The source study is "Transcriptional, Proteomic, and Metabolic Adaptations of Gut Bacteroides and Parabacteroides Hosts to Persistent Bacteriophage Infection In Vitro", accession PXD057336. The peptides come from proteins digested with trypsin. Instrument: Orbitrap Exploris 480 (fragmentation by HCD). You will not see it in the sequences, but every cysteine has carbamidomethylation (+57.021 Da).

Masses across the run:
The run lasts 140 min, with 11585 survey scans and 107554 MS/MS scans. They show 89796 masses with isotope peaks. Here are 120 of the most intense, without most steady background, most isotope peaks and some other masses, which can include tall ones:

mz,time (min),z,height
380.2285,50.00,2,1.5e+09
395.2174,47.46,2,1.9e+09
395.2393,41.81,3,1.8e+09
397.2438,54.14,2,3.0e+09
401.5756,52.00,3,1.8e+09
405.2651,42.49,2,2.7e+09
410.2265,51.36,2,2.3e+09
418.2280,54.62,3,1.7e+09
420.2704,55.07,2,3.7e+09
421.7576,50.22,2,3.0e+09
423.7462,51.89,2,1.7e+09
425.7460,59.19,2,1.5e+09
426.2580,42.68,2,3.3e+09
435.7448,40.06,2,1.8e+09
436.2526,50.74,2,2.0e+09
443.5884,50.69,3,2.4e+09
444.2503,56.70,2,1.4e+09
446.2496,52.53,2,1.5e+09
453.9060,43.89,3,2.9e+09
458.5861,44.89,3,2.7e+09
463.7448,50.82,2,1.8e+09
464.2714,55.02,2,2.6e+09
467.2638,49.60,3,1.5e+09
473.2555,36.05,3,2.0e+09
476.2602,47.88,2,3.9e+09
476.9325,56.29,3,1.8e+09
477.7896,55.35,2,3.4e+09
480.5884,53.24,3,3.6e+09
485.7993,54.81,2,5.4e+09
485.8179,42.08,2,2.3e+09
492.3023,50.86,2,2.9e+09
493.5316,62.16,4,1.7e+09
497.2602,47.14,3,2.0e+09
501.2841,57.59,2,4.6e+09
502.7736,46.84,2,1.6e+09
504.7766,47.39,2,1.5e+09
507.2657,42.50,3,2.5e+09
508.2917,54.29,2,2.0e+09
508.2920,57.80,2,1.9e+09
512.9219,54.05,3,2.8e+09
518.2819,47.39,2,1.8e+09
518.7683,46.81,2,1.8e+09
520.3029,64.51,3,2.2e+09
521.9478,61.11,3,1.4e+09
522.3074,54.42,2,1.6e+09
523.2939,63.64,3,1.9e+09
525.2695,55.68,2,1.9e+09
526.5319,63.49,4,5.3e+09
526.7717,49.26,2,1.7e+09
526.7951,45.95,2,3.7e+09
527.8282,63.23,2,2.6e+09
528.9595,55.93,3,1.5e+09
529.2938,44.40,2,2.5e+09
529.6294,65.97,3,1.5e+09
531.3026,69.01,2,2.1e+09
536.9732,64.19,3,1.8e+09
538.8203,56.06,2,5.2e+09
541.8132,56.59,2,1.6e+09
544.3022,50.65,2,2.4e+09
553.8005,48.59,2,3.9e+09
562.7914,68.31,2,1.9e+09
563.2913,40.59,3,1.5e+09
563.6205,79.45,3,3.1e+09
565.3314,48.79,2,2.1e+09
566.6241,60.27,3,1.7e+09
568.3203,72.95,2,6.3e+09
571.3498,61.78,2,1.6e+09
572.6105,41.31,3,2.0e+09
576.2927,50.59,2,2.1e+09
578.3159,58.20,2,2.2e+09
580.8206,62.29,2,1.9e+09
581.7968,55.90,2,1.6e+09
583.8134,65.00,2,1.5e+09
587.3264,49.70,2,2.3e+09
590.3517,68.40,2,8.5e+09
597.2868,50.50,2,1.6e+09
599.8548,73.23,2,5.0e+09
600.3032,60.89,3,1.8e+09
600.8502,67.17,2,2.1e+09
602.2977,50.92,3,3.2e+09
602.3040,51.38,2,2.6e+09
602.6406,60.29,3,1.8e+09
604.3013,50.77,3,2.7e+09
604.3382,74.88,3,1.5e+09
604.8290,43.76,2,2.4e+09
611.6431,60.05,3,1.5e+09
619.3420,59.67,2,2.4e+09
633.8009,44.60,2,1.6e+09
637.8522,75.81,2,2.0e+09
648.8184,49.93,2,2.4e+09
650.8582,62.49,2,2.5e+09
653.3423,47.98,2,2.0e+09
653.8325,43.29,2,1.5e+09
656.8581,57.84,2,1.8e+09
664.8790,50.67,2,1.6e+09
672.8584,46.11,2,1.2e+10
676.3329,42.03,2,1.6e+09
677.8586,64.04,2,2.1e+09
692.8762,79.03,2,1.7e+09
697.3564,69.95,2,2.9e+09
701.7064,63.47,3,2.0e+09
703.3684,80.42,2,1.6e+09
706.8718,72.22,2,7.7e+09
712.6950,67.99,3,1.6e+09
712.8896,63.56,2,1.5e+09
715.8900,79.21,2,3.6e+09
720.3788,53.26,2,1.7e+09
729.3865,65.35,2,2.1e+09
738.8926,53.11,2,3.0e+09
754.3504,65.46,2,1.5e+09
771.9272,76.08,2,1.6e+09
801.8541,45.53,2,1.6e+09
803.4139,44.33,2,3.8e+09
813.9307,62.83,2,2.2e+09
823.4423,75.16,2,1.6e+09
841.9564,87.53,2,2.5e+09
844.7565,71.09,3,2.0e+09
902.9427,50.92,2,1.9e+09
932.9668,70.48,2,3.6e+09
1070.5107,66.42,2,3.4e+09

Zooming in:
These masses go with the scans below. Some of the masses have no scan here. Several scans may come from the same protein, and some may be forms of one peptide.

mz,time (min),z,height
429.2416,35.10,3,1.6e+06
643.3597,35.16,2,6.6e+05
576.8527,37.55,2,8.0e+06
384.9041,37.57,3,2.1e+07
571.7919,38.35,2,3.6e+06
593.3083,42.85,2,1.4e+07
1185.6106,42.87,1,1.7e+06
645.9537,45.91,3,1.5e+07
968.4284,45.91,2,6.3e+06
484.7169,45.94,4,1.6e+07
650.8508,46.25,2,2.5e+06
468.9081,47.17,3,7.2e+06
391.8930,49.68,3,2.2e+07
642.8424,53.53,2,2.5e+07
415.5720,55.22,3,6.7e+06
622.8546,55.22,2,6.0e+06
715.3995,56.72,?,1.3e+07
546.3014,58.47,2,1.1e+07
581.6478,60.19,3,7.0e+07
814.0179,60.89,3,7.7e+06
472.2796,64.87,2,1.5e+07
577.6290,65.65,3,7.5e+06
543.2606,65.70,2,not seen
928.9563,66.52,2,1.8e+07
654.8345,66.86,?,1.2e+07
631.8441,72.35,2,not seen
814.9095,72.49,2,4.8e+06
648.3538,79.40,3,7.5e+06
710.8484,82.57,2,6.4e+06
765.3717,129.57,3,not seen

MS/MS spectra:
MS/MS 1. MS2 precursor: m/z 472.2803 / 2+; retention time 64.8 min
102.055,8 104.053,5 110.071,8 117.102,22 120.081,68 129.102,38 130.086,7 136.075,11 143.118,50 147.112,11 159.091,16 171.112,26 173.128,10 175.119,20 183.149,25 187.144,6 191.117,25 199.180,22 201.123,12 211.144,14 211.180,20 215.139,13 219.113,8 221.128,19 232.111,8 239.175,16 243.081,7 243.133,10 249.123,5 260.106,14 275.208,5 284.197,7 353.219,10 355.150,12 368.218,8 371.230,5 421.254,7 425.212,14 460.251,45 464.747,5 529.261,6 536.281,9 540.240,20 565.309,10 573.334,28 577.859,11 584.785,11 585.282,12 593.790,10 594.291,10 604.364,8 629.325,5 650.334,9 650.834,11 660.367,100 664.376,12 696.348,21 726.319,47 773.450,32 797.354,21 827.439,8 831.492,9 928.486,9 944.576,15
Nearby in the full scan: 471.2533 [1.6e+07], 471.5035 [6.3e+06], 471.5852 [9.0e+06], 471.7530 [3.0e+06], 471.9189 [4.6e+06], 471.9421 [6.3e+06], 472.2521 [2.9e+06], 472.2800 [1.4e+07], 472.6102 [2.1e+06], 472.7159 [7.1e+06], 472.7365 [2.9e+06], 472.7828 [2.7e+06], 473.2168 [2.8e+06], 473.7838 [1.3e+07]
ID: GLISIGVER (confidence 90%)
Peak labels: 660.367 = y6 | 143.118 = a2 | 460.251 = y4 | 773.450 = y7 | 573.334 = y5 | 171.112 = b2 | 175.119 = y1 | 353.219 = b4-H2O | 102.055 = immonium E | 284.197 = b3 | 371.230 = b4
Further peaks fit a co-eluting peptide: LLEETYKDFVR (3+, m/z 471.59): 421.254 = y3 | 536.281 = y4 | 664.376 = y5 | 827.439 = y6 | 928.486 = y7

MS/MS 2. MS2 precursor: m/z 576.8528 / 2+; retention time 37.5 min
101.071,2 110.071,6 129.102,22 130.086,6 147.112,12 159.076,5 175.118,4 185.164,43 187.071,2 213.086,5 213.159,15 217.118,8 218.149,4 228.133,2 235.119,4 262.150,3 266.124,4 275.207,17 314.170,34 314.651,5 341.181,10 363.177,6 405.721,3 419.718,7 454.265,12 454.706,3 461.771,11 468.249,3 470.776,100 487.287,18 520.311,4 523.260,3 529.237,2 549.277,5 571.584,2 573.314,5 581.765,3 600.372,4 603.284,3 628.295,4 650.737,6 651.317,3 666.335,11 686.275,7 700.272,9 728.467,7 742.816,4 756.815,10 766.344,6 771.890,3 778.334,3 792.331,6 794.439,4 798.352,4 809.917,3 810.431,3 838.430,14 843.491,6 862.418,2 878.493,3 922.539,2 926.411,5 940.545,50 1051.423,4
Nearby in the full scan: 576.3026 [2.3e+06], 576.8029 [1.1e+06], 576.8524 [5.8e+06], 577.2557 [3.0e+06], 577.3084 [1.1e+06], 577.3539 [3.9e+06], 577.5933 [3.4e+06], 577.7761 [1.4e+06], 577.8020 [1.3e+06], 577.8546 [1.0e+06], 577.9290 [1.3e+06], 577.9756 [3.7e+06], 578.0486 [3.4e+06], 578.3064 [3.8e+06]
ID: LVPDKIPDKK (confidence 99%)
Peak labels: 470.776 = y8 2+ | 940.545 = y8 | 185.164 = a2 | 129.102 = y1-H2O | 487.287 = y4 | 275.207 = y2 | 213.159 = b2 | 454.265 = int PDKI | 147.112 = y1 | 461.771 = y8-H2O 2+ | 341.181 = int PDK | 728.467 = y6 | 843.491 = y7 | 130.086 = y1-NH3 | 213.086 = int PD | 600.372 = y5 | 520.311 = y9 2+ | 878.493 = b8 | 922.539 = y8-H2O
Further peaks fit a co-eluting peptide: LNQM(ox)QNFSR (2+, m/z 577.27): 175.118 = y1 | 228.133 = b2 | 262.150 = y2 | 523.260 = y4 | 651.317 = y5 | 798.352 = y6 | 926.411 = y7

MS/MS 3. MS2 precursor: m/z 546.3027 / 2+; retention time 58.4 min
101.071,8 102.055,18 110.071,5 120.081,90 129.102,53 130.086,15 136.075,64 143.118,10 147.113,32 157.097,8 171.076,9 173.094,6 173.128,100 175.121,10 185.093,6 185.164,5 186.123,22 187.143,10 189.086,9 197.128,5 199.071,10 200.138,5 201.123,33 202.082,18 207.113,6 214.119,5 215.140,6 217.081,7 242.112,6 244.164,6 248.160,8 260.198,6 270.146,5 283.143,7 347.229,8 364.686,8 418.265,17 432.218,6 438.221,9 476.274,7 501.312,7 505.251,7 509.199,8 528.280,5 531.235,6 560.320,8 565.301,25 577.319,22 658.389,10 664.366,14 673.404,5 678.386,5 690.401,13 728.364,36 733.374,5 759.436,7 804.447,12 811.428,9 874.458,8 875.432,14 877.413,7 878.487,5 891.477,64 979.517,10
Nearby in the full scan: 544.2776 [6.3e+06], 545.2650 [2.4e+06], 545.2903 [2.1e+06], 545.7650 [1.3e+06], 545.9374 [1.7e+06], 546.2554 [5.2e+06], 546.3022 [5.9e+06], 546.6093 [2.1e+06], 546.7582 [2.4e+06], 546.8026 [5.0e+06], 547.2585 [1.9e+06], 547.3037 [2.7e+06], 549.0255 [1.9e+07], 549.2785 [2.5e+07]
ID: SLSNITDITK (confidence 99%)
Peak labels: 173.128 = a2 | 891.477 = y8 | 129.102 = y1-H2O | 201.123 = b2 | 147.113 = y1 | 577.319 = y5 | 130.086 = y1-NH3 | 690.401 = y6 | 804.447 = y7 | 248.160 = y2 | 874.458 = y8-NH3 | 476.274 = y4 | 270.146 = b3-H2O
Further peaks fit a co-eluting peptide: ESFYM(ox)ASLK (2+, m/z 546.25): 217.081 = b2 | 260.198 = y2 | 347.229 = y3 | 418.265 = y4 | 565.301 = y5 | 728.364 = y6 | 875.432 = y7

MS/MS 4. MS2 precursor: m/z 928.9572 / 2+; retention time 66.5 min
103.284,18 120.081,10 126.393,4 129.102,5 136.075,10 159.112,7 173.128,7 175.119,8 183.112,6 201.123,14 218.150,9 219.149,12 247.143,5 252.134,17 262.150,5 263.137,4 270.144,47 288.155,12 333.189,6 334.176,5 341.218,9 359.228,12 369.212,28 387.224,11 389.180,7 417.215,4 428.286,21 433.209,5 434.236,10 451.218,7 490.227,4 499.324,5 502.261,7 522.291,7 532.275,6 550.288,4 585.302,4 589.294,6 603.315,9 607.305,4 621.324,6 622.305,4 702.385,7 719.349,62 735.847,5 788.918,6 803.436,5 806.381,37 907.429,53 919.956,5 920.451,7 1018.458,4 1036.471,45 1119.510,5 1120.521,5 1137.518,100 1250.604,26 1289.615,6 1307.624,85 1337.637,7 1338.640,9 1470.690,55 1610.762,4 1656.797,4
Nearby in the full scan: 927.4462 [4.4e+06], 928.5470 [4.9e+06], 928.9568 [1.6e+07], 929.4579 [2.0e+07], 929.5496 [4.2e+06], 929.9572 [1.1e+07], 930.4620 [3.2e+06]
ID: VTSVYGLTETSPGMTASR (confidence 99%)
Peak labels: 1137.518 = y11 | 1307.624 = y13 | 719.349 = y7 | 1470.690 = y14 | 907.429 = y9 | 270.144 = b3-H2O | 1036.471 = y10 | 806.381 = y8 | 369.212 = b4-H2O | 1250.604 = y12 | 201.123 = b2 | 359.228 = a4 | 288.155 = b3 | 387.224 = b4 | 434.236 = y4 | 136.075 = immonium Y | 175.119 = y1 | 451.218 = int TSVY | 173.128 = a2 | 920.451 = precursor-NH3 2+ | 522.291 = a5 | 702.385 = b7-H2O | 589.294 = b6-H2O | 333.189 = y3 | 1289.615 = y13-H2O | 532.275 = b5-H2O | 183.112 = b2-H2O | 1120.521 = y11-H2O 13C | 919.956 = precursor-H2O 2+ | 735.847 = y14 2+ | 262.150 = y2 | 1119.510 = y11-H2O | 334.176 = int YGL | 803.436 = b8-H2O | 263.137 = int VY | 1656.797 = y16 | 607.305 = b6 | 1018.458 = y10-H2O | 550.288 = b5

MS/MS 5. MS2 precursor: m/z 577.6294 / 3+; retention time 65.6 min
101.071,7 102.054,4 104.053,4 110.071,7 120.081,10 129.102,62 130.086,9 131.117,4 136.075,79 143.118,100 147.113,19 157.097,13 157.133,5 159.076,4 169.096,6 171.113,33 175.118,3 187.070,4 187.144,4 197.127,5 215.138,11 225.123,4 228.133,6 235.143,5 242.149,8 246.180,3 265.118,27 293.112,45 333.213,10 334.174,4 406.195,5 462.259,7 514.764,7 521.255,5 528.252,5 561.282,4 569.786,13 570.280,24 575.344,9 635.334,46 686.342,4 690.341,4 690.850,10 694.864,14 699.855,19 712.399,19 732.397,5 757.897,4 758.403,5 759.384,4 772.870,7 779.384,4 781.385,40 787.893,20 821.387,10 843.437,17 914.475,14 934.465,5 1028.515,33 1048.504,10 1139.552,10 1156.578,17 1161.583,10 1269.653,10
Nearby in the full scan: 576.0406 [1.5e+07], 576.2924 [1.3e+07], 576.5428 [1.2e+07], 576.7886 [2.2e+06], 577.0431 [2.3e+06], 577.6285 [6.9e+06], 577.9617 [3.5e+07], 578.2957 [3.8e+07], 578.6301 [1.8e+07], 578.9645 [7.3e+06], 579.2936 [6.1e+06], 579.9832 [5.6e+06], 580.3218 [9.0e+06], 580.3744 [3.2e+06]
ID: GVGEGAVLNIMEEREK (confidence 99%)
Peak labels: 129.102 = a2 | 570.280 = b7 | 787.893 = y14 2+ | 147.113 = y1 | 694.864 = y12 2+ | 157.097 = b2 | 1048.504 = y8 | 821.387 = y6 | 1161.583 = y9 | 130.086 = y1-NH3 | 228.133 = int GAV | 934.465 = y7 | 759.384 = y13 2+ | 102.054 = immonium E | 686.342 = y12-NH3 2+ | 690.341 = y5 | 104.053 = immonium M | 779.384 = y14-NH3 2+
Further peaks fit a co-eluting peptide: AVYEIQNAMHLESVK (3+, m/z 577.96): 171.113 = b2 | 246.180 = y2 | 333.213 = y3 | 334.174 = b3 | 712.399 = y6 | 843.437 = y7 | 914.475 = y8 | 1028.515 = y9 | 1156.578 = y10 | 1269.653 = y11

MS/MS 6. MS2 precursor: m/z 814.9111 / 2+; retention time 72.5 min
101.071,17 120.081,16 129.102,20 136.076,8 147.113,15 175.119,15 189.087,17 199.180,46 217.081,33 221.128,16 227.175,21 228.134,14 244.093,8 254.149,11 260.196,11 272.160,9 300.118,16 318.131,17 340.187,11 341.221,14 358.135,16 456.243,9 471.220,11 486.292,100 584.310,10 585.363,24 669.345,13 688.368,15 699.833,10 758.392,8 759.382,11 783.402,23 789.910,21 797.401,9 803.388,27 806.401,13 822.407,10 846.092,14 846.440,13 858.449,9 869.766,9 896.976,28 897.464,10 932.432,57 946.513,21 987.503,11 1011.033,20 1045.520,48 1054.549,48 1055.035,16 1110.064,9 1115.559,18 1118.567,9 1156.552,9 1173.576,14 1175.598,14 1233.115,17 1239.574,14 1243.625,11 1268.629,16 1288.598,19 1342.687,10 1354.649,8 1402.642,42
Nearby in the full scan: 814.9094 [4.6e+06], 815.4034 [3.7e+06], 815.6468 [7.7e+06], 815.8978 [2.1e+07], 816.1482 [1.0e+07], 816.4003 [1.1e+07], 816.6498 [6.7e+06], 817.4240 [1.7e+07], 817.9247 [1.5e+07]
ID: IINDQLEDAEEAIR (confidence 99%)
Peak labels: 932.432 = y8 | 1045.520 = y9 | 199.180 = a2 | 1402.642 = y12 | 803.388 = y7 | 227.175 = b2 | 1288.598 = y11 | 101.071 = immonium Q | 358.135 = int NDQ | 175.119 = y1 | 688.368 = y6 | 1173.576 = y10 | 341.221 = b3 | 806.401 = precursor-NH3 2+ | 471.220 = int INDQ | 584.310 = b5 | 1156.552 = y10-NH3 | 456.243 = b4

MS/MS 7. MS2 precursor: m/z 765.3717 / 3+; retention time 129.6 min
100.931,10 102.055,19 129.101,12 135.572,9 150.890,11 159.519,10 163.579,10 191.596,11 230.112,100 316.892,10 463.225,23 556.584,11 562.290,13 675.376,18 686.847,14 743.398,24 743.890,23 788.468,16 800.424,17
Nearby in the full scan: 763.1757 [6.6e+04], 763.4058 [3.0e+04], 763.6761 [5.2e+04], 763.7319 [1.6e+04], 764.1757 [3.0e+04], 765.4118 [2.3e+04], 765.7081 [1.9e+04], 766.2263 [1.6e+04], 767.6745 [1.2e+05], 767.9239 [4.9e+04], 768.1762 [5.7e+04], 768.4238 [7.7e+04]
ID: none found

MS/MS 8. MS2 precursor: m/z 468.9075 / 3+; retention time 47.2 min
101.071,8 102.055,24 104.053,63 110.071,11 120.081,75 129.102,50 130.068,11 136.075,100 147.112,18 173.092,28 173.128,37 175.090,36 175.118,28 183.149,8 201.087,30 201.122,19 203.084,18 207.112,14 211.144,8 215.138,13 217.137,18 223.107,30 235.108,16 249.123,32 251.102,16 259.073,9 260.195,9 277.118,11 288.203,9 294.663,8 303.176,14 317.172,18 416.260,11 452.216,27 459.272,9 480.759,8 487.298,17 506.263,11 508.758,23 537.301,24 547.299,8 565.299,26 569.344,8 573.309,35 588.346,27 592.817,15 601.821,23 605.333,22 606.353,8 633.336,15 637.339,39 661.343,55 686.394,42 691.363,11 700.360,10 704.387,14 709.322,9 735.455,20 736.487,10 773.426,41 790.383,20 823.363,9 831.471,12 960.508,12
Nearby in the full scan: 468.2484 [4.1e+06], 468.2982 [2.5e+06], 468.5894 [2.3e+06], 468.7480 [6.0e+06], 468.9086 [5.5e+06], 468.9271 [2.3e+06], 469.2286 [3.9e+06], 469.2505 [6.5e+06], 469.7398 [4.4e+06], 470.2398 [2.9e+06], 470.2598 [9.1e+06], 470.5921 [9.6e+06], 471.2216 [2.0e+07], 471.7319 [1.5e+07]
ID: MAELEDKTALAGR (confidence 99%)
Peak labels: 104.053 = immonium M | 637.339 = y12 2+ | 175.090 = a2 | 175.118 = y1 | 588.346 = y6 | 537.301 = y10 2+ | 102.055 = immonium E | 601.821 = y11 2+ | 203.084 = b2 | 487.298 = y5 | 592.817 = y11-H2O 2+ | 303.176 = y3 | 831.471 = y8 | 960.508 = y9 | 416.260 = y4 | 480.759 = y9 2+

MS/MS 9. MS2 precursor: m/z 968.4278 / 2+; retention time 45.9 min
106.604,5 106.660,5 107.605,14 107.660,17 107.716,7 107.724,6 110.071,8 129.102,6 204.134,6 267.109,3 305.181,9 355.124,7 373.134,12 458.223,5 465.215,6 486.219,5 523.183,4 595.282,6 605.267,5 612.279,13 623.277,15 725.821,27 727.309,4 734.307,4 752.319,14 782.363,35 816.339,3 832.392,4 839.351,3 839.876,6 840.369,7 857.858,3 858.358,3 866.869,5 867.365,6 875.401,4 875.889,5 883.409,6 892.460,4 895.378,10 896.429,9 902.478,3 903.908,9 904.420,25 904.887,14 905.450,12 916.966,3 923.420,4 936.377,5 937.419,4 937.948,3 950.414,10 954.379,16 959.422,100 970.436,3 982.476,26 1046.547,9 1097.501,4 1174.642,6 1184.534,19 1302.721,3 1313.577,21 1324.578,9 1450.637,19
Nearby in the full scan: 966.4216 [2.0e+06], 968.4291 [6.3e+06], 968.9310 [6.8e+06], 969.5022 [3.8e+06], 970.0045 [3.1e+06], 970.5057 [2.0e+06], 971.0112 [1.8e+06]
ID: EGADIHESDVRDFCTGK (confidence 99%)
Peak labels: 959.422 = precursor-H2O 2+ | 782.363 = y13 2+ | 725.821 = y12 2+ | 982.476 = y8 | 1313.577 = y11 | 1184.534 = y10 | 1450.637 = y12 | 954.379 = b9 | 623.277 = b6 | 752.319 = b7 | 612.279 = y5 | 373.134 = b4 | 895.378 = b16 2+ | 305.181 = y3 | 903.908 = y16 2+ | 1324.578 = b12 | 110.071 = immonium H | 355.124 = b4-H2O | 129.102 = y1-H2O | 867.365 = b15 2+ 13C | 839.876 = y14 2+ | 595.282 = a6 | 883.409 = y7 | 465.215 = y4 | 204.134 = y2 | 458.223 = a5 | 866.869 = b15 2+ | 486.219 = b5 | 727.309 = y6 | 1097.501 = y9 | 734.307 = b7-H2O | 875.401 = y15 2+ | 816.339 = b14 2+ | 858.358 = b15-NH3 2+ | 839.351 = b8 | 857.858 = b15-H2O 2+ | 267.109 = int HE

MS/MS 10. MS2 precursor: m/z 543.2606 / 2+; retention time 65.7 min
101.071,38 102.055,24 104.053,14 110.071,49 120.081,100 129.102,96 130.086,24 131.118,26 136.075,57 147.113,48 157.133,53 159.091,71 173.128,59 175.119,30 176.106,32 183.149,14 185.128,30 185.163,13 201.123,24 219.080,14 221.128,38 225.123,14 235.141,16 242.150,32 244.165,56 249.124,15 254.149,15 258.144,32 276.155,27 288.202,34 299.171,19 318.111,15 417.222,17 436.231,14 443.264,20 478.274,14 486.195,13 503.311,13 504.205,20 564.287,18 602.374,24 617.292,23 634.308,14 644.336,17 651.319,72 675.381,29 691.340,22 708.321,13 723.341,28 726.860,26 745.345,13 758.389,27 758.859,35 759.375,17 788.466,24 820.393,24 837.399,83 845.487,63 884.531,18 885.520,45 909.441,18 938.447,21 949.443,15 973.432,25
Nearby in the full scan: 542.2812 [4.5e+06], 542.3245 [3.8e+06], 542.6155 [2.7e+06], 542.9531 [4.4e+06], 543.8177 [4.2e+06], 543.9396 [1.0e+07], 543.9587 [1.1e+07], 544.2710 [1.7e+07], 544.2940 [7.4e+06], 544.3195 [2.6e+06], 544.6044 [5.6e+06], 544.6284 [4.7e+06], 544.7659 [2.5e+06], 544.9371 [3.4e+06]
ID: FTWSQFNR (confidence 99%)
Peak labels: 120.081 = immonium F | 837.399 = y6 | 651.319 = y5 | 159.091 = immonium W | 221.128 = a2 | 101.071 = immonium Q | 175.119 = y1 | 938.447 = y7 | 564.287 = y4 | 249.124 = b2 | 436.231 = y3
Further peaks fit a co-eluting peptide: IQGIGAGFVPK (2+, m/z 543.82): 147.113 = y1 | 242.150 = b2 | 244.165 = y2 | 299.171 = b3 | 675.381 = y7 | 788.466 = y8 | 845.487 = y9

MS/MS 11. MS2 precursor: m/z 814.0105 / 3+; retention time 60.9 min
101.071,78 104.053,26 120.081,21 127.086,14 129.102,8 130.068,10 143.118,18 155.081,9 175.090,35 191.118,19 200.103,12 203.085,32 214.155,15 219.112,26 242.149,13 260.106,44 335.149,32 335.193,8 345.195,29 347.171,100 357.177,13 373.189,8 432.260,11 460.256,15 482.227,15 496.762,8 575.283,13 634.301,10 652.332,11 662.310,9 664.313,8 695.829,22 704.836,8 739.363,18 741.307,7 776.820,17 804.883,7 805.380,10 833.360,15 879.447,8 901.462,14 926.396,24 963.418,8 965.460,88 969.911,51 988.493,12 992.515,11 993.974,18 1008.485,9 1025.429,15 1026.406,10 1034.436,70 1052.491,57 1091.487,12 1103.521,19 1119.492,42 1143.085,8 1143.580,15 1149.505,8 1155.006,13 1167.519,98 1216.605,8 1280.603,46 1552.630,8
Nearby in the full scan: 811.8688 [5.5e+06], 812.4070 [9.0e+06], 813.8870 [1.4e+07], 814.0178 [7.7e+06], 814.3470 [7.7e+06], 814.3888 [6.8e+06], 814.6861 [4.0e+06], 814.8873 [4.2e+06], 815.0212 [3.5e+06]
ID: MAGIESGEIACDDKEAELADCR (confidence 90%)
Peak labels: 1034.436 = y18 2+ | 969.911 = y17 2+ | 260.106 = b3 | 175.090 = a2 | 335.149 = y2 | 203.085 = b2 | 345.195 = a4 | 104.053 = immonium M | 926.396 = y16 2+ | 776.820 = y13 2+ | 1025.429 = y18-H2O 2+ | 833.360 = y14 2+ | 1155.006 = y21 2+ | 242.149 = int AGI | 634.301 = y5 | 963.418 = y8 | 373.189 = b4 | 1552.630 = y13 | 741.307 = y12 2+
Further peaks fit a co-eluting peptide: FAQIDSPESGIM(ox)TSK (2+, m/z 813.89): 219.112 = b2 | 335.193 = y3 | 347.171 = b3 | 460.256 = b4 | 482.227 = y4 | 575.283 = b5 | 652.332 = y6 | 662.310 = b6 | 739.363 = y7 | 965.460 = y9 | 1052.491 = y10 | 1167.519 = y11 | 1280.603 = y12

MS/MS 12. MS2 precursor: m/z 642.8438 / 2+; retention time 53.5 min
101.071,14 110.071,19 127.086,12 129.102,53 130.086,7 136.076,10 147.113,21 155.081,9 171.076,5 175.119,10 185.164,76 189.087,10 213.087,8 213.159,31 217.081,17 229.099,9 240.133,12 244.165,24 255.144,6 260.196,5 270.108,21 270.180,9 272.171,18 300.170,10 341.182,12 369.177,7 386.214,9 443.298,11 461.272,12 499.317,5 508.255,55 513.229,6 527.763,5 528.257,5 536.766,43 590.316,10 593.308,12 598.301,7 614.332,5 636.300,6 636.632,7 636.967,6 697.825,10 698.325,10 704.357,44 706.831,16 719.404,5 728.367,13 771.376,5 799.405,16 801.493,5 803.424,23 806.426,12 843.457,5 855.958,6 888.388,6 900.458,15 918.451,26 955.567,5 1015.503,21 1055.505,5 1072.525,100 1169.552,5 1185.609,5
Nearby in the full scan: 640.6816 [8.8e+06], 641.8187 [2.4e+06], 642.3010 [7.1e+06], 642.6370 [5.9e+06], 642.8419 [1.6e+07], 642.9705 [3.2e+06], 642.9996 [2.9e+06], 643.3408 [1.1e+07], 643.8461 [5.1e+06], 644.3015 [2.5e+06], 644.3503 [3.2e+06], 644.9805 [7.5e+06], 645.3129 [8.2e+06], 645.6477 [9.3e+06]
ID: VLGPDVNESNLK (confidence 99%)
Peak labels: 1072.525 = y10 | 185.164 = a2 | 508.255 = y9 2+ | 129.102 = y1-H2O | 704.357 = y6 | 536.766 = y10 2+ | 213.159 = b2 | 918.451 = y8 | 803.424 = y7 | 147.113 = y1 | 1015.503 = y9 | 270.108 = int GPD | 217.081 = int ES | 127.086 = int GP-CO | 461.272 = y4 | 593.308 = y11 2+ | 590.316 = y5 | 189.087 = int ES-CO | 270.180 = b3 | 155.081 = int GP | 213.087 = int PD | 369.177 = int GPDV | 130.086 = y1-NH3 | 528.257 = y10-NH3 2+ | 1055.505 = y10-NH3 | 1185.609 = y11 | 260.196 = y2 | 527.763 = y10-H2O 2+

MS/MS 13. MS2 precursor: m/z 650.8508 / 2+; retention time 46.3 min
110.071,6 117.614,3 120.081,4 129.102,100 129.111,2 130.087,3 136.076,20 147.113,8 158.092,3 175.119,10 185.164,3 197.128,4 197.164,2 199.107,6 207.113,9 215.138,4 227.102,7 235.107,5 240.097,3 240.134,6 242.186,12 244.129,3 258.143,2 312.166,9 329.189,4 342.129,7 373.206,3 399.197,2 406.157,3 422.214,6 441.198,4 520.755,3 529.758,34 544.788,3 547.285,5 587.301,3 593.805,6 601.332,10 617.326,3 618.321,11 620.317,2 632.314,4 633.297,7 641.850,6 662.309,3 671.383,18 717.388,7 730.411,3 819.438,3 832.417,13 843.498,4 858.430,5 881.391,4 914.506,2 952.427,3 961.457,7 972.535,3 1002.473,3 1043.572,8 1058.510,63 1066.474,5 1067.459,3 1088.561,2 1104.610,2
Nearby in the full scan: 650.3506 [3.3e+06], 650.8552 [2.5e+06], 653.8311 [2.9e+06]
ID: LKPEDVATVGDR as its M+1 isotope (confidence 99%)
Peak labels: 1058.510 = y10 | 529.758 = y10 2+ | 832.417 = y8 | 242.186 = b2 | 618.321 = y6 | 175.119 = y1 | 961.457 = y9 | 717.388 = y7 | 342.129 = int PED | 240.134 = int TVG-H2O | 593.805 = y11 2+ | 547.285 = y5 | 441.198 = int PEDV | 158.092 = y1-NH3 | 520.755 = y10-H2O 2+ | 258.143 = int TVG

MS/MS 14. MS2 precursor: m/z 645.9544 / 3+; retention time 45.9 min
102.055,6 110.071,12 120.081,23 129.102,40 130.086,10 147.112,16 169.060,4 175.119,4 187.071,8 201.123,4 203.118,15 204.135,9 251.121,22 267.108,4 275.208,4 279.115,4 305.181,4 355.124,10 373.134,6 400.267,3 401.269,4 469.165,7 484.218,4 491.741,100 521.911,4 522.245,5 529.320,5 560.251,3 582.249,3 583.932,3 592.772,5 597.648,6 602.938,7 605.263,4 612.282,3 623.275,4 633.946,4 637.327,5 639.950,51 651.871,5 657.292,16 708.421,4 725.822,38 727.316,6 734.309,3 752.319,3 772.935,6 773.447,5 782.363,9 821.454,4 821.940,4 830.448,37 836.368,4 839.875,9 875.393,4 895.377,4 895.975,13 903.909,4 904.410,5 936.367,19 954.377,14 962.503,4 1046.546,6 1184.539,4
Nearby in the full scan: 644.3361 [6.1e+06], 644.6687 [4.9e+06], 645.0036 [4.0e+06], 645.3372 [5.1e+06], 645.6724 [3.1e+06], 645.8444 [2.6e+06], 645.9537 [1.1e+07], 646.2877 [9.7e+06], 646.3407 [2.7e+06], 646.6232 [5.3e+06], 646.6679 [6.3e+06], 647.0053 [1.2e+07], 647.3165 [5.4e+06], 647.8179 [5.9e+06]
Same neutral mass as scan 9, in a different charge state and at about the same time. The peaks in common include that scan's y3, y5, y10, y12 2+, y13 2+, y14 2+, y15 2+ and y16 2+.
ID: EGADIHESDVRDFCTGK (confidence 99%)
Peak labels: 491.741 = y8 2+ | 639.950 = precursor-H2O 3+ | 129.102 = y1-H2O | 725.822 = y12 2+ | 120.081 = immonium F | 936.367 = b9-H2O | 147.112 = y1 | 657.292 = y11 2+ | 954.377 = b9 | 110.071 = immonium H | 355.124 = b4-H2O | 130.086 = y1-NH3 | 839.875 = y14 2+ | 782.363 = y13 2+ | 204.135 = y2 | 187.071 = b2 | 469.165 = int HESD | 602.938 = y16 3+ | 102.055 = a1 | 373.134 = b4 | 904.410 = y16 2+ 13C | 592.772 = y10 2+ | 605.263 = b6-H2O | 267.108 = int HE | 1184.539 = y10 | 305.181 = y3 | 903.909 = y16 2+ | 623.275 = b6 | 169.060 = b2-H2O | 895.377 = b16 2+ | 875.393 = y15 2+ | 612.282 = y5 | 734.309 = b7-H2O | 560.251 = y14 3+ | 583.932 = y15 3+ | 752.319 = b7

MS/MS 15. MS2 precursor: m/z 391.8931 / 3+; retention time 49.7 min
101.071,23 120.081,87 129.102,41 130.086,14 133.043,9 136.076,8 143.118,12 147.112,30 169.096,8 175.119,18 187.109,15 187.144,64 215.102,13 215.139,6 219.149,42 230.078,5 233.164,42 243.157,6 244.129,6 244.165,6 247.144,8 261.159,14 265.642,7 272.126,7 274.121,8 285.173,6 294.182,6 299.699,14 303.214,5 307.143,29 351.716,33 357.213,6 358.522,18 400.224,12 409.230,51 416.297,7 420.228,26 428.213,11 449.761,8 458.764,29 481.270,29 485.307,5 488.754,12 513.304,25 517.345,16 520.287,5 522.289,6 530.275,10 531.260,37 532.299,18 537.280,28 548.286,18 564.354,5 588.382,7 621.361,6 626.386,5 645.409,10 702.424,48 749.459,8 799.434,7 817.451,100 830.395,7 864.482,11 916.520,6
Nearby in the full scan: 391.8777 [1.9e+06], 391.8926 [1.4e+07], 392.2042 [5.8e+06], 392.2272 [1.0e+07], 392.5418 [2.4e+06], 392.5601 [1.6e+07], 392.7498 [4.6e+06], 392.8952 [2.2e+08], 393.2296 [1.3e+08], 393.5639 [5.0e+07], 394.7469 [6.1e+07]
ID: LKDVGLQLCK (confidence 99%)
Peak labels: 817.451 = y7 | 409.230 = y7 2+ | 129.102 = y1-H2O | 531.260 = y4-NH3 | 147.112 = y1 | 307.143 = y2 | 420.228 = y3 | 513.304 = b5 | 101.071 = immonium Q | 548.286 = y4 | 130.086 = y1-NH3 | 530.275 = y4-H2O | 133.043 = immonium C(cam) | 272.126 = int DVG | 357.213 = b3 | 485.307 = a5 | 626.386 = b6

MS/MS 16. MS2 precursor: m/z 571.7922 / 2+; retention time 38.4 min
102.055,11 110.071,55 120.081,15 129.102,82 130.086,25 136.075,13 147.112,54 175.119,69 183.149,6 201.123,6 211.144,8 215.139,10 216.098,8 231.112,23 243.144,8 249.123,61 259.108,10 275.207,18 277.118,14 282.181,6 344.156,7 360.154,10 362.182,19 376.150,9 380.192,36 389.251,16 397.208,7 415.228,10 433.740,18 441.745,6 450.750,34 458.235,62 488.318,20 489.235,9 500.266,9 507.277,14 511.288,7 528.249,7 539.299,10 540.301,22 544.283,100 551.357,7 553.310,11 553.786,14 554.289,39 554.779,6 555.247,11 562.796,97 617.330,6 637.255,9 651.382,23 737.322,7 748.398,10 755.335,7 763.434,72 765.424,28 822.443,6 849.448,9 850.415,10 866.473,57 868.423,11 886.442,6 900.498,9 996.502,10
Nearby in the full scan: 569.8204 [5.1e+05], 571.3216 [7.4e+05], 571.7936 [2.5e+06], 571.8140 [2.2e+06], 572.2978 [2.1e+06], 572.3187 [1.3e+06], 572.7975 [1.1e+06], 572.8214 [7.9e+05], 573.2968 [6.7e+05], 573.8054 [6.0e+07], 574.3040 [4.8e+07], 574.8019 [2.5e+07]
ID: EFTNYVNKK (confidence 99%)
Peak labels: 129.102 = y1-H2O | 249.123 = a2 | 866.473 = y7 | 147.112 = y1 | 765.424 = y6 | 130.086 = y1-NH3 | 651.382 = y5 | 488.318 = y4 | 433.740 = y7 2+ | 275.207 = y2 | 389.251 = y3 | 120.081 = immonium F | 507.277 = y8 2+ | 277.118 = b2 | 136.075 = immonium Y | 102.055 = a1 | 748.398 = y6-NH3 | 259.108 = b2-H2O | 360.154 = b3-H2O | 849.448 = y7-NH3 | 637.255 = b5-H2O
Further peaks fit a co-eluting peptide: ELHPDYLKK (2+, m/z 571.81): 380.192 = b3 | 551.357 = y4 | 755.335 = b6 | 763.434 = y6 | 868.423 = b7 | 900.498 = y7

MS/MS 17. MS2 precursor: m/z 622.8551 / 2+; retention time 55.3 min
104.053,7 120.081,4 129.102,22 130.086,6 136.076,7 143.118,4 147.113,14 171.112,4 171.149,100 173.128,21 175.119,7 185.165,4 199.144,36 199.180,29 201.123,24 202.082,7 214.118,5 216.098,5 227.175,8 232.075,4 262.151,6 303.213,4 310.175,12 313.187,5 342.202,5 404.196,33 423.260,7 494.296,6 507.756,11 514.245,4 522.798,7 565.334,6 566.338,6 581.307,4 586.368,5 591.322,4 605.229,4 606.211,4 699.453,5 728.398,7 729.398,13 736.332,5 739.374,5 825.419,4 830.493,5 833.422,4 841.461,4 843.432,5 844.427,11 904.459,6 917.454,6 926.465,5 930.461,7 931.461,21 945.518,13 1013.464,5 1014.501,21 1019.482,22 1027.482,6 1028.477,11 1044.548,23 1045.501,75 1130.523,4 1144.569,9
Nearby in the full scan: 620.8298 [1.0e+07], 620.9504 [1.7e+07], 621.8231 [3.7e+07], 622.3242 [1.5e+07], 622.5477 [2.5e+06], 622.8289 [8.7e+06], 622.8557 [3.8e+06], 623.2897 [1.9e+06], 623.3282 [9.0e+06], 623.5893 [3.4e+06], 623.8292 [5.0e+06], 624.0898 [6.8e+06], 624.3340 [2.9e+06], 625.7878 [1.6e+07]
ID: TVVDMISRPVK (confidence 90%)
Peak labels: 201.123 = b2 | 129.102 = y1-H2O | 173.128 = a2 | 147.113 = y1 | 945.518 = y8 | 104.053 = immonium M | 522.798 = y9 2+ | 130.086 = y1-NH3 | 830.493 = y7 | 586.368 = y5 | 699.453 = y6
Further peaks fit a co-eluting peptide: VVNSDYAAIYK (2+, m/z 621.82): 199.144 = b2 | 310.175 = y2 | 313.187 = b3 | 423.260 = y3 | 494.296 = y4 | 565.334 = y5 | 728.398 = y6 | 843.432 = y7 | 930.461 = y8

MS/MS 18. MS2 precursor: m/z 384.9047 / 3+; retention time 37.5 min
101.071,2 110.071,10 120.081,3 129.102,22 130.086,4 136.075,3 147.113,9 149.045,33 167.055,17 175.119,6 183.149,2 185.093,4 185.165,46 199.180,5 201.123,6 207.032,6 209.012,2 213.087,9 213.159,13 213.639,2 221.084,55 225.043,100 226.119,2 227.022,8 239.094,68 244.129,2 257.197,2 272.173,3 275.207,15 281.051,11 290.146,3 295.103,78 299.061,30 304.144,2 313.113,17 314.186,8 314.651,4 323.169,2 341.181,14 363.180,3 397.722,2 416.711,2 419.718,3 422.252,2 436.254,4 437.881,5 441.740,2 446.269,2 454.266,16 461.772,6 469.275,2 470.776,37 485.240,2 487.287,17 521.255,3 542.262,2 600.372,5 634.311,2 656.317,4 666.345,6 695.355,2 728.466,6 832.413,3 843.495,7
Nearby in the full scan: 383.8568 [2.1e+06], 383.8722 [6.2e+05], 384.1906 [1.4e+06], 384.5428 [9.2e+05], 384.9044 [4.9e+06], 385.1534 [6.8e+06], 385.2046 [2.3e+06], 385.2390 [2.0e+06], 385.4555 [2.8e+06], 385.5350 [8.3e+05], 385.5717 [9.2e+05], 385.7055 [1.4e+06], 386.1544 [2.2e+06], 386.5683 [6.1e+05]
Same neutral mass as scan 2, at another charge and at about the same time. Recurring here: scan 2's b2, y1, y2, y4, y5, y6, y7 and y8 2+.
ID: LVPDKIPDKK (confidence 99%)
Peak labels: 185.165 = a2 | 470.776 = y8 2+ | 129.102 = y1-H2O | 487.287 = y4 | 454.266 = int PDKI | 275.207 = y2 | 341.181 = int PDK | 213.159 = b2 | 147.113 = y1 | 314.186 = y8 3+ | 843.495 = y7 | 666.345 = int PDKIPD | 728.466 = y6 | 461.772 = y8-H2O 2+ | 600.372 = y5 | 130.086 = y1-NH3 | 422.252 = y7 2+ | 469.275 = y4-H2O | 257.197 = y2-H2O

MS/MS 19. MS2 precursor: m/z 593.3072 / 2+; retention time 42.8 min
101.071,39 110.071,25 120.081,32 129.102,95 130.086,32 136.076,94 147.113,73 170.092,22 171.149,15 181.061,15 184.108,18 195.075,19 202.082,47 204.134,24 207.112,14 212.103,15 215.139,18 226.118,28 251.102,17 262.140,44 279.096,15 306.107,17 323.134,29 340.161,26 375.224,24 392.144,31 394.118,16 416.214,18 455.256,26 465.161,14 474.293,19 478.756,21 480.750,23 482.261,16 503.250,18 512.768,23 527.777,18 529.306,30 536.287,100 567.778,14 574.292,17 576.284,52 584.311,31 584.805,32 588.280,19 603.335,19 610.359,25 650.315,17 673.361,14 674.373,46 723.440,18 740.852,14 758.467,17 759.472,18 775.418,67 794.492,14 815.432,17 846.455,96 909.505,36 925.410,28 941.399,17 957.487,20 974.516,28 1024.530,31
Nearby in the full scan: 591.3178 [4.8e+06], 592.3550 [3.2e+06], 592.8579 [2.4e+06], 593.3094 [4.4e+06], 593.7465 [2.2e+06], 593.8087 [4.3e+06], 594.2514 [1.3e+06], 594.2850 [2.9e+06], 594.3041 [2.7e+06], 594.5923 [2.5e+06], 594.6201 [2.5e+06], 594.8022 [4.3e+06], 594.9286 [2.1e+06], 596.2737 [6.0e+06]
ID: NPQATAEVIDK (confidence 99%)
Peak labels: 536.287 = y10 2+ | 846.455 = y8 | 129.102 = y1-H2O | 147.113 = y1 | 775.418 = y7 | 674.373 = y6 | 262.140 = y2 | 101.071 = immonium Q | 130.086 = y1-NH3 | 323.134 = b3-NH3 | 974.516 = y9 | 226.118 = int PQ | 340.161 = b3 | 375.224 = y3 | 478.756 = y9-H2O 2+ | 957.487 = y9-NH3 | 474.293 = y4 | 603.335 = y5 | 195.075 = b2-NH3 | 184.108 = a2 | 527.777 = y10-NH3 2+ | 212.103 = b2

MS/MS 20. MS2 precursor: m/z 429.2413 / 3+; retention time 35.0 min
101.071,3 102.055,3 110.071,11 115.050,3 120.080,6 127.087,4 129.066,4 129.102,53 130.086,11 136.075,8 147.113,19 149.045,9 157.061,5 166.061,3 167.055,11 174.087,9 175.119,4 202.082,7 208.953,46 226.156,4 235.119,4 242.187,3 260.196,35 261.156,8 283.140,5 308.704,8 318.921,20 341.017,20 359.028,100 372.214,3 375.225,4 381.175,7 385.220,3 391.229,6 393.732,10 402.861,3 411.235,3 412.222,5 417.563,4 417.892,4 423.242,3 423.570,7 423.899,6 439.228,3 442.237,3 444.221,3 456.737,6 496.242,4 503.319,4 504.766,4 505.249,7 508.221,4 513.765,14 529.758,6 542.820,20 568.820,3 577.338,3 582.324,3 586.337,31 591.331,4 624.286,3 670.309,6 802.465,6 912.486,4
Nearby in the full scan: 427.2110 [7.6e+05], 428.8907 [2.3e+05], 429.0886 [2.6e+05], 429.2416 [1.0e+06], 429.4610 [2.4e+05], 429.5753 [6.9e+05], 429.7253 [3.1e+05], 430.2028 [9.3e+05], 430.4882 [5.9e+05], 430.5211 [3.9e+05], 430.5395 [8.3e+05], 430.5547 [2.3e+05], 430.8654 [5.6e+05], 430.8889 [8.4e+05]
ID: NSGPKGEIKDLK (confidence 98%)
Peak labels: 129.102 = y1-H2O | 260.196 = y2 | 586.337 = y11 2+ | 542.820 = y10 2+ | 147.113 = y1 | 513.765 = b10 2+ | 130.086 = y1-NH3 | 174.087 = a2 | 308.704 = y5 2+ | 202.082 = b2 | 505.249 = b10-NH3 2+ | 670.309 = b7 | 802.465 = y7 | 391.229 = y11 3+ | 412.222 = int PKGE | 503.319 = y4 | 375.225 = y3 | 242.187 = y2-H2O | 423.242 = precursor-H2O 3+ | 102.055 = immonium E

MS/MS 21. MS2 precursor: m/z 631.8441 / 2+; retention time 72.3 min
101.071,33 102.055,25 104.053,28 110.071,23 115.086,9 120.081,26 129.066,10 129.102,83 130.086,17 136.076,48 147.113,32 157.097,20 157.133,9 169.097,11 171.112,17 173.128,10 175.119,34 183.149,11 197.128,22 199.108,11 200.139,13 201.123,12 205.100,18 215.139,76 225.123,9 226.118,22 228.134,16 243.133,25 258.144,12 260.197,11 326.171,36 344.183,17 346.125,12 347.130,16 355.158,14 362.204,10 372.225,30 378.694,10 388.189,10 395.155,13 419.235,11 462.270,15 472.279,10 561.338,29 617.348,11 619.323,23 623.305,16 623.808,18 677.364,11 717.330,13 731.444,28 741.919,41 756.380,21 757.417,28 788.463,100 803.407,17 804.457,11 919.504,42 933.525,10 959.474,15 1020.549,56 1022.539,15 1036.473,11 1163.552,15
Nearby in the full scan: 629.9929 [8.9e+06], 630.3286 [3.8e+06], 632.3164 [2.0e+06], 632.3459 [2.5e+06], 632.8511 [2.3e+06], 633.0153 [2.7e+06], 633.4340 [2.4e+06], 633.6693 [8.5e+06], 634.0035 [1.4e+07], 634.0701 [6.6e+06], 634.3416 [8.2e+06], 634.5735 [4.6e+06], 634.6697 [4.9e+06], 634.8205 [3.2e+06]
ID: EITMGGIVTSVR (confidence 99%)
Peak labels: 788.463 = y8 | 215.139 = a2 | 1020.549 = y10 | 919.504 = y9 | 326.171 = b3-H2O | 175.119 = y1 | 561.338 = y5 | 731.444 = y7 | 104.053 = immonium M | 243.133 = b2 | 102.055 = a1 | 344.183 = b3 | 228.134 = int GGI | 462.270 = y4 | 225.123 = b2-H2O

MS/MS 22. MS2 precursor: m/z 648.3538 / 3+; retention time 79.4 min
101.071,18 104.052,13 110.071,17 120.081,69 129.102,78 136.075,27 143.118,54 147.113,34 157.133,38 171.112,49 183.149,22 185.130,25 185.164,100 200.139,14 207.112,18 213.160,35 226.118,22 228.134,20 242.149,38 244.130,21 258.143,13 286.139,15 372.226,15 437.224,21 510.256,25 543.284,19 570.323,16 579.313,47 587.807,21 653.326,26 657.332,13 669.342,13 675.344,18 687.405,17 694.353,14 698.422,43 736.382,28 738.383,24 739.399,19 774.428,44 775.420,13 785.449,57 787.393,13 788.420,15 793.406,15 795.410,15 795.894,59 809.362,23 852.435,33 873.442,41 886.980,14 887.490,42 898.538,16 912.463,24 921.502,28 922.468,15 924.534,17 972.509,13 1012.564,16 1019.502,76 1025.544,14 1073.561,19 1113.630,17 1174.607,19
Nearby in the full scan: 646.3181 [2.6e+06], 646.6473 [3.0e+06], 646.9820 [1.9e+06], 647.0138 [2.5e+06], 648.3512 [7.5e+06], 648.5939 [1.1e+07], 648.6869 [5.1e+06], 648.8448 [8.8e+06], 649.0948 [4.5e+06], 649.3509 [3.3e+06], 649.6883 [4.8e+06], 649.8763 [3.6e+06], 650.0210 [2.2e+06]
ID: GLALNIDKVPIDDPATYK (confidence 90%)
Peak labels: 129.102 = y1-H2O | 1019.502 = y9 | 143.118 = a2 | 171.112 = b2 | 579.313 = y5 | 242.149 = b3 | 147.113 = y1 | 136.075 = immonium Y | 510.256 = y9 2+ | 809.362 = y7 | 886.980 = y16 2+
Further peaks fit a co-eluting peptide: VLNDKFGILDGLMTTVHSTTATQK (4+, m/z 648.34): 213.160 = b2 | 570.323 = b5 | 736.382 = y7 | 873.442 = y8 | 972.509 = y9 | 1073.561 = y10 | 1174.607 = y11

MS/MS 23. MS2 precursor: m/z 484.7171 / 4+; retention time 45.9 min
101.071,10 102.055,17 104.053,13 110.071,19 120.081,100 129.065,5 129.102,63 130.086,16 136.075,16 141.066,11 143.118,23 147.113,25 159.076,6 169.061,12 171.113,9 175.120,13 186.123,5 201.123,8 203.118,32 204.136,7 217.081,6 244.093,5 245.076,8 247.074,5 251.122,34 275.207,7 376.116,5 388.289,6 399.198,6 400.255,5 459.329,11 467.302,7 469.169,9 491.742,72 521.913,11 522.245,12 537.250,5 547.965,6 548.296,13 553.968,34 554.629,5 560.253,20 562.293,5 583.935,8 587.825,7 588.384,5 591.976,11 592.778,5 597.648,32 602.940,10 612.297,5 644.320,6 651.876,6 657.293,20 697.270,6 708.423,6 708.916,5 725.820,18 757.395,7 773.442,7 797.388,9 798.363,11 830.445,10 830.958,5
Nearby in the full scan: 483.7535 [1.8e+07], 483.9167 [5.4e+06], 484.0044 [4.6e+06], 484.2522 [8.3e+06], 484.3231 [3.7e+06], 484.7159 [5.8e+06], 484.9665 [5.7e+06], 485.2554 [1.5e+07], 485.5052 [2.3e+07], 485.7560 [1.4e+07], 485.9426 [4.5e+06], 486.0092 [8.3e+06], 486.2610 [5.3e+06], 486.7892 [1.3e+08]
The same neutral mass as scan 14, at another charge and at about the same time. The peaks in common include scan 14's y2, y8 2+, y10 2+, y11 2+, y12 2+, y14 3+, y15 3+ and y16 3+.
ID: EGADIHESDVRDFCTGK (confidence 99%)
Peak labels: 120.081 = immonium F | 491.742 = y8 2+ | 129.102 = y1-H2O | 147.113 = y1 | 560.253 = y14 3+ | 657.293 = y11 2+ | 110.071 = immonium H | 725.820 = y12 2+ | 102.055 = a1 | 130.086 = y1-NH3 | 169.061 = b2-H2O | 522.245 = y13 3+ 13C | 521.913 = y13 3+ | 602.940 = y16 3+ | 101.071 = int GA-CO | 469.169 = int HESD | 583.935 = y15 3+ | 204.136 = y2 | 217.081 = int ES | 159.076 = a2 | 129.065 = int GA | 592.778 = y10 2+ | 186.123 = y2-H2O | 244.093 = int GAD

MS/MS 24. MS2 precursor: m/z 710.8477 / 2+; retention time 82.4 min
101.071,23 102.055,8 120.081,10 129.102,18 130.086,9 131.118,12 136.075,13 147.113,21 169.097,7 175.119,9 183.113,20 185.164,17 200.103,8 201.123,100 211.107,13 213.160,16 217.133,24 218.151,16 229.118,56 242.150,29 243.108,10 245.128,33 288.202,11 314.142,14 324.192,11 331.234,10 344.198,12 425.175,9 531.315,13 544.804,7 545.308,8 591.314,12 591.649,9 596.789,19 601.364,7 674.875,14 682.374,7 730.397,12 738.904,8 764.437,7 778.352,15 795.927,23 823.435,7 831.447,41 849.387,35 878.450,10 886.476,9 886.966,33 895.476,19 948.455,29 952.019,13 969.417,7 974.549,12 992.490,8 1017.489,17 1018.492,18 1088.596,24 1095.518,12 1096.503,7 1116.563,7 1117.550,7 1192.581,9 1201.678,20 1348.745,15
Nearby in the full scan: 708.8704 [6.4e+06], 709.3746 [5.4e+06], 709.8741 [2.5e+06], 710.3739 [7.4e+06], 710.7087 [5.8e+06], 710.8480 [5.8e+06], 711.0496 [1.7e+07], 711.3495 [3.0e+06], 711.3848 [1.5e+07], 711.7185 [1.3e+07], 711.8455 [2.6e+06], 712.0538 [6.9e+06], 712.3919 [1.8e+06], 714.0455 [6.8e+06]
ID: DIPFVATNCDLR (confidence 99%)
Peak labels: 201.123 = a2 | 229.118 = b2 | 849.387 = y7 | 948.455 = y8 | 596.789 = y10 2+ | 778.352 = y6 | 211.107 = b2-H2O | 1095.518 = y9 | 344.198 = int PFV | 288.202 = y2 | 120.081 = immonium F | 1192.581 = y10 | 175.119 = y1

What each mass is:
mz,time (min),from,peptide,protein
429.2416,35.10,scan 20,NSGPKGEIKDLK,DNA polymerase III subunit alpha (A0A415NCJ7)
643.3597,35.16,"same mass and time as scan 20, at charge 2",NSGPKGEIKDLK,DNA polymerase III subunit alpha (A0A415NCJ7)
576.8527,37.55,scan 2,LVPDKIPDKK,DNA polymerase III subunit alpha (A0A415NCJ7)
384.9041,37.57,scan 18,LVPDKIPDKK,DNA polymerase III subunit alpha (A0A415NCJ7)
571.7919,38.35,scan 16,EFTNYVNKK,DNA polymerase III subunit alpha (A0A415NCJ7)
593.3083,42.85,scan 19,NPQATAEVIDK,AMP-binding protein (A0A4Q5HKP4)
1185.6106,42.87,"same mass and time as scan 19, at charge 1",NPQATAEVIDK,AMP-binding protein (A0A4Q5HKP4)
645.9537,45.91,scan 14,EGADIHESDVRDFCTGK,AMP-binding protein (A0A4Q5HKP4)
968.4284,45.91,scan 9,EGADIHESDVRDFCTGK,AMP-binding protein (A0A4Q5HKP4)
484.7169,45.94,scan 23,EGADIHESDVRDFCTGK,AMP-binding protein (A0A4Q5HKP4)
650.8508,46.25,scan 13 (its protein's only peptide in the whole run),LKPEDVATVGDR as its M+1 isotope,HAD-IIA family hydrolase (A0A415NEG1) (rests on one peptide)
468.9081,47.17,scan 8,MAELEDKTALAGR,DNA polymerase III subunit alpha (A0A415NCJ7)
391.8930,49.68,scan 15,LKDVGLQLCK,AMP-binding protein (A0A4Q5HKP4)
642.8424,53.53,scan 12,VLGPDVNESNLK,DNA polymerase III subunit alpha (A0A415NCJ7)
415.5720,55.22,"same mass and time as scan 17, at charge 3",TVVDMISRPVK,DNA polymerase III subunit alpha (A0A415NCJ7)
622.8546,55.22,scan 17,TVVDMISRPVK,DNA polymerase III subunit alpha (A0A415NCJ7)
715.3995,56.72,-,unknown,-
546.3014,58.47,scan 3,SLSNITDITK,DNA polymerase III subunit alpha (A0A415NCJ7)
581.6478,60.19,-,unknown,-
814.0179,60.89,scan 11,MAGIESGEIACDDKEAELADCR,DNA polymerase III subunit alpha (A0A415NCJ7)
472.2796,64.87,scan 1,GLISIGVER,AMP-binding protein (A0A4Q5HKP4)
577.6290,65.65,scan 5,GVGEGAVLNIMEEREK,DNA polymerase III subunit alpha (A0A415NCJ7)
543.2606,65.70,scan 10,FTWSQFNR,AMP-binding protein (A0A4Q5HKP4)
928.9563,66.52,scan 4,VTSVYGLTETSPGMTASR,AMP-binding protein (A0A4Q5HKP4)
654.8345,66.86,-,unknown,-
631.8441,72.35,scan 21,EITMGGIVTSVR,DNA polymerase III subunit alpha (A0A415NCJ7)
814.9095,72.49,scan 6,IINDQLEDAEEAIR,DNA polymerase III subunit alpha (A0A415NCJ7)
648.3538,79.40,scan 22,GLALNIDKVPIDDPATYK,DNA polymerase III subunit alpha (A0A415NCJ7)
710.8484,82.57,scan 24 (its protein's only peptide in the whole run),DIPFVATNCDLR,HAD-IIA family hydrolase (A0A415NEG1) (rests on one peptide)
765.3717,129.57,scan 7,unknown,-

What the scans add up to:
- Scans 1, 4, 9, 10, 14, 15, 19 and 23: 6 peptides of AMP-binding protein (EAJ06_00335, A0A4Q5HKP4, Bacteroides intestinalis). These scans cover residues 33-40, 48-56, 331-348, 402-412, 487-503 and 532-541 of its 548 residues.
- Scans 2, 3, 5, 6, 8, 11, 12, 16, 17, 18, 20, 21 and 22: 12 peptides of DNA polymerase III subunit alpha (DWZ95_05860, A0A415NCJ7, Bacteroides intestinalis). These scans cover residues 50-70, 73-94, 192-205, 563-572, 686-703, 888-897, 909-920, 938-953, 1086-1110 and 1232-1242 of its 1264 residues.
- Scans 13 and 24: 2 peptides of HAD-IIA family hydrolase (DWX27_09285, A0A415NEG1, Bacteroides intestinalis). These scans cover residues 147-158 and 205-216 of its 266 residues.